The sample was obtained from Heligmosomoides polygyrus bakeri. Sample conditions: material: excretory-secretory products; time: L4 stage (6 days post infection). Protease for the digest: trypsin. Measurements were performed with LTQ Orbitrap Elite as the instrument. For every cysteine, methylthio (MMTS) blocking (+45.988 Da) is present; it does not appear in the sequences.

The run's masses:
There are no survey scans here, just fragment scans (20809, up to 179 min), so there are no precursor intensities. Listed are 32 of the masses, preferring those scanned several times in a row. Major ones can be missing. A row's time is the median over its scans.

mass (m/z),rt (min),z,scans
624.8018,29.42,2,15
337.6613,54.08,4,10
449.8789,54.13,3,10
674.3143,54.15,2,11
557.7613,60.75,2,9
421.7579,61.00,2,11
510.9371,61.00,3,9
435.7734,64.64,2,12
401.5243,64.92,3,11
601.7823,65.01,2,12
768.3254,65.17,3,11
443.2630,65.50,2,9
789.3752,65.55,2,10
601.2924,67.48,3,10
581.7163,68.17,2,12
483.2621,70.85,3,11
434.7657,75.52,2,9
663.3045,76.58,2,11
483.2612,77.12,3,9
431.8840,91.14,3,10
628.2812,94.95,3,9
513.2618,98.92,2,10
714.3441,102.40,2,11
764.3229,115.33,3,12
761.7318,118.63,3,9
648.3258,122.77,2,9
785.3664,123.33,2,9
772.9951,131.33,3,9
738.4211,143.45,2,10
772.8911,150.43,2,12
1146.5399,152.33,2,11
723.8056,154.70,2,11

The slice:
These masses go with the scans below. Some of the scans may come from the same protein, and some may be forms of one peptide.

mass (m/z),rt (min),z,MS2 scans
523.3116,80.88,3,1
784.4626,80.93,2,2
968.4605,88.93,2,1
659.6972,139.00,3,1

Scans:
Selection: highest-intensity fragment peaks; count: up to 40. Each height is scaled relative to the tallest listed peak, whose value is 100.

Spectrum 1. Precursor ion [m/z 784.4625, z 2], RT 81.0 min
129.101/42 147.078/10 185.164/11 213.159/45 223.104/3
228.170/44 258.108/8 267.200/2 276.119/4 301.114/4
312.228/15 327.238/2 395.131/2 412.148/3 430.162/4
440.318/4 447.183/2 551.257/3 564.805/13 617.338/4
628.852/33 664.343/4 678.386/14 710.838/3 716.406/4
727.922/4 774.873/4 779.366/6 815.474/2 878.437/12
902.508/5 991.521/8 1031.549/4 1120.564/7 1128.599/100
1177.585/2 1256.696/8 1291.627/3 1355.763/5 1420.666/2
Best match: IVVKPESVVTLNNR
Confidence: likely
What each peak is:
617.338,y5
716.406,y6
815.474,y7
902.508,y8
1031.549,y9
1128.599,y10
564.805,y10^2
1256.696,y11
628.852,y11^2
1355.763,y12
678.386,y12^2
727.922,y13^2
213.159,b2
312.228,b3
185.164,a2
228.170,internal-VK
327.238,internal-VVK

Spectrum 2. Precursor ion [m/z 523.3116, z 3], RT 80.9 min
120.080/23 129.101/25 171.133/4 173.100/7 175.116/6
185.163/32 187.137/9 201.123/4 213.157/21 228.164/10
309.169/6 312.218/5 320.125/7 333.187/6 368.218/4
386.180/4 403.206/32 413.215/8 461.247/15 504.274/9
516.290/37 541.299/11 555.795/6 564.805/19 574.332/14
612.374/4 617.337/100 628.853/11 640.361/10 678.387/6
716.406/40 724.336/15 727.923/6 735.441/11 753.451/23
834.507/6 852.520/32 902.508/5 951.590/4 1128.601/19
Best match: IVVKPESVVTLNNR
Confidence: likely
What each peak is:
175.116,y1
403.206,y3
516.290,y4
617.337,y5
309.169,y5^2
716.406,y6
902.508,y8
1128.601,y10
564.805,y10^2
628.853,y11^2
678.387,y12^2
727.923,y13^2
213.157,b2
753.451,b7
852.520,b8
951.590,b9
386.180,y3-NH3
555.795,y10-H2O^2
735.441,b7-H2O
834.507,b8-H2O
185.163,a2
201.123,internal-VT

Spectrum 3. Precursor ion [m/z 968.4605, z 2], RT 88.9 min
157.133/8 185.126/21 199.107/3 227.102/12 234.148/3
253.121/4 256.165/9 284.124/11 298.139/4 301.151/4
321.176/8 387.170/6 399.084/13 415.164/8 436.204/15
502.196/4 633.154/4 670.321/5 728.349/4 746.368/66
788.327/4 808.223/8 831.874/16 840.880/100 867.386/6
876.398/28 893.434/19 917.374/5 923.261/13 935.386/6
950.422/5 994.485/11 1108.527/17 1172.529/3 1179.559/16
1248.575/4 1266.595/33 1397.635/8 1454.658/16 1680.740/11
Best match: ALAPEGMSANTFPNVDSSK
Confidence: near certain
Source protein: SCP domain-containing protein (HPBE_LOCUS12072, A0A183FUZ3)
What each peak is:
321.176,y3
436.204,y4
746.368,y7
893.434,y8
994.485,y9
1108.527,y10
1179.559,y11
1266.595,y12
1397.635,y13
1454.658,y14
1680.740,y16
840.880,y16^2
876.398,y17^2
185.126,b2
256.165,b3
670.321,b7
1248.575,y12-H2O
831.874,y16-H2O^2
867.386,y17-H2O^2
1172.529,b12-H2O
157.133,a2
199.107,internal-PE-CO
227.102,internal-PE
284.124,internal-PEG
298.139,internal-APE
415.164,internal-PEGM
502.196,internal-PEGMS

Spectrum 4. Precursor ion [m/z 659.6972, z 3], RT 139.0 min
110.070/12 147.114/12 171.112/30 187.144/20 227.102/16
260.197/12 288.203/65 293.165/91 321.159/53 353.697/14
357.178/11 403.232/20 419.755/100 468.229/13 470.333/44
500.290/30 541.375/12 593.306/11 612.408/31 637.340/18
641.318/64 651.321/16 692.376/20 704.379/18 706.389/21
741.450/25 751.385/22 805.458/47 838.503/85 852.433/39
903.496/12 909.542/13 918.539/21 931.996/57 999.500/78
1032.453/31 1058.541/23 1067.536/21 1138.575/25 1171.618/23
Best match: LGADLVHVICAPEAAPIIK isolated at M+1
Confidence: near certain
Source protein: ATP-dependent (S)-NAD(P)H-hydrate dehydratase (HPBE_LOCUS4103, A0A183FD39)
What each peak is:
147.114,y1
260.197,y2
187.144,y3^2
470.333,y4
541.375,y5
612.408,y6
741.450,y7
838.503,y8
419.755,y8^2
909.542,y9
1058.541,y10
1171.618,y11
704.379,y13^2
931.996,y18^2
171.112,b2
357.178,b4
706.389,b7
353.697,b7^2
805.458,b8
403.232,b8^2
918.539,b9
1067.536,b10
1138.575,b11
227.102,internal-PE
110.070,immonium H

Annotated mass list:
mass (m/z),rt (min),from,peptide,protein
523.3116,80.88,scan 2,IVVKPESVVTLNNR (uncertain),-
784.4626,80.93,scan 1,IVVKPESVVTLNNR (uncertain),-
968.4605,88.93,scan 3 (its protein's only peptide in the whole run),ALAPEGMSANTFPNVDSSK,SCP domain-containing protein (A0A183FUZ3) (rests on one peptide)
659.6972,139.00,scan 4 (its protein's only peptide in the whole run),LGADLVHVICAPEAAPIIK isolated at M+1,ATP-dependent (S)-NAD(P)H-hydrate dehydratase (A0A183FD39) (rests on one peptide)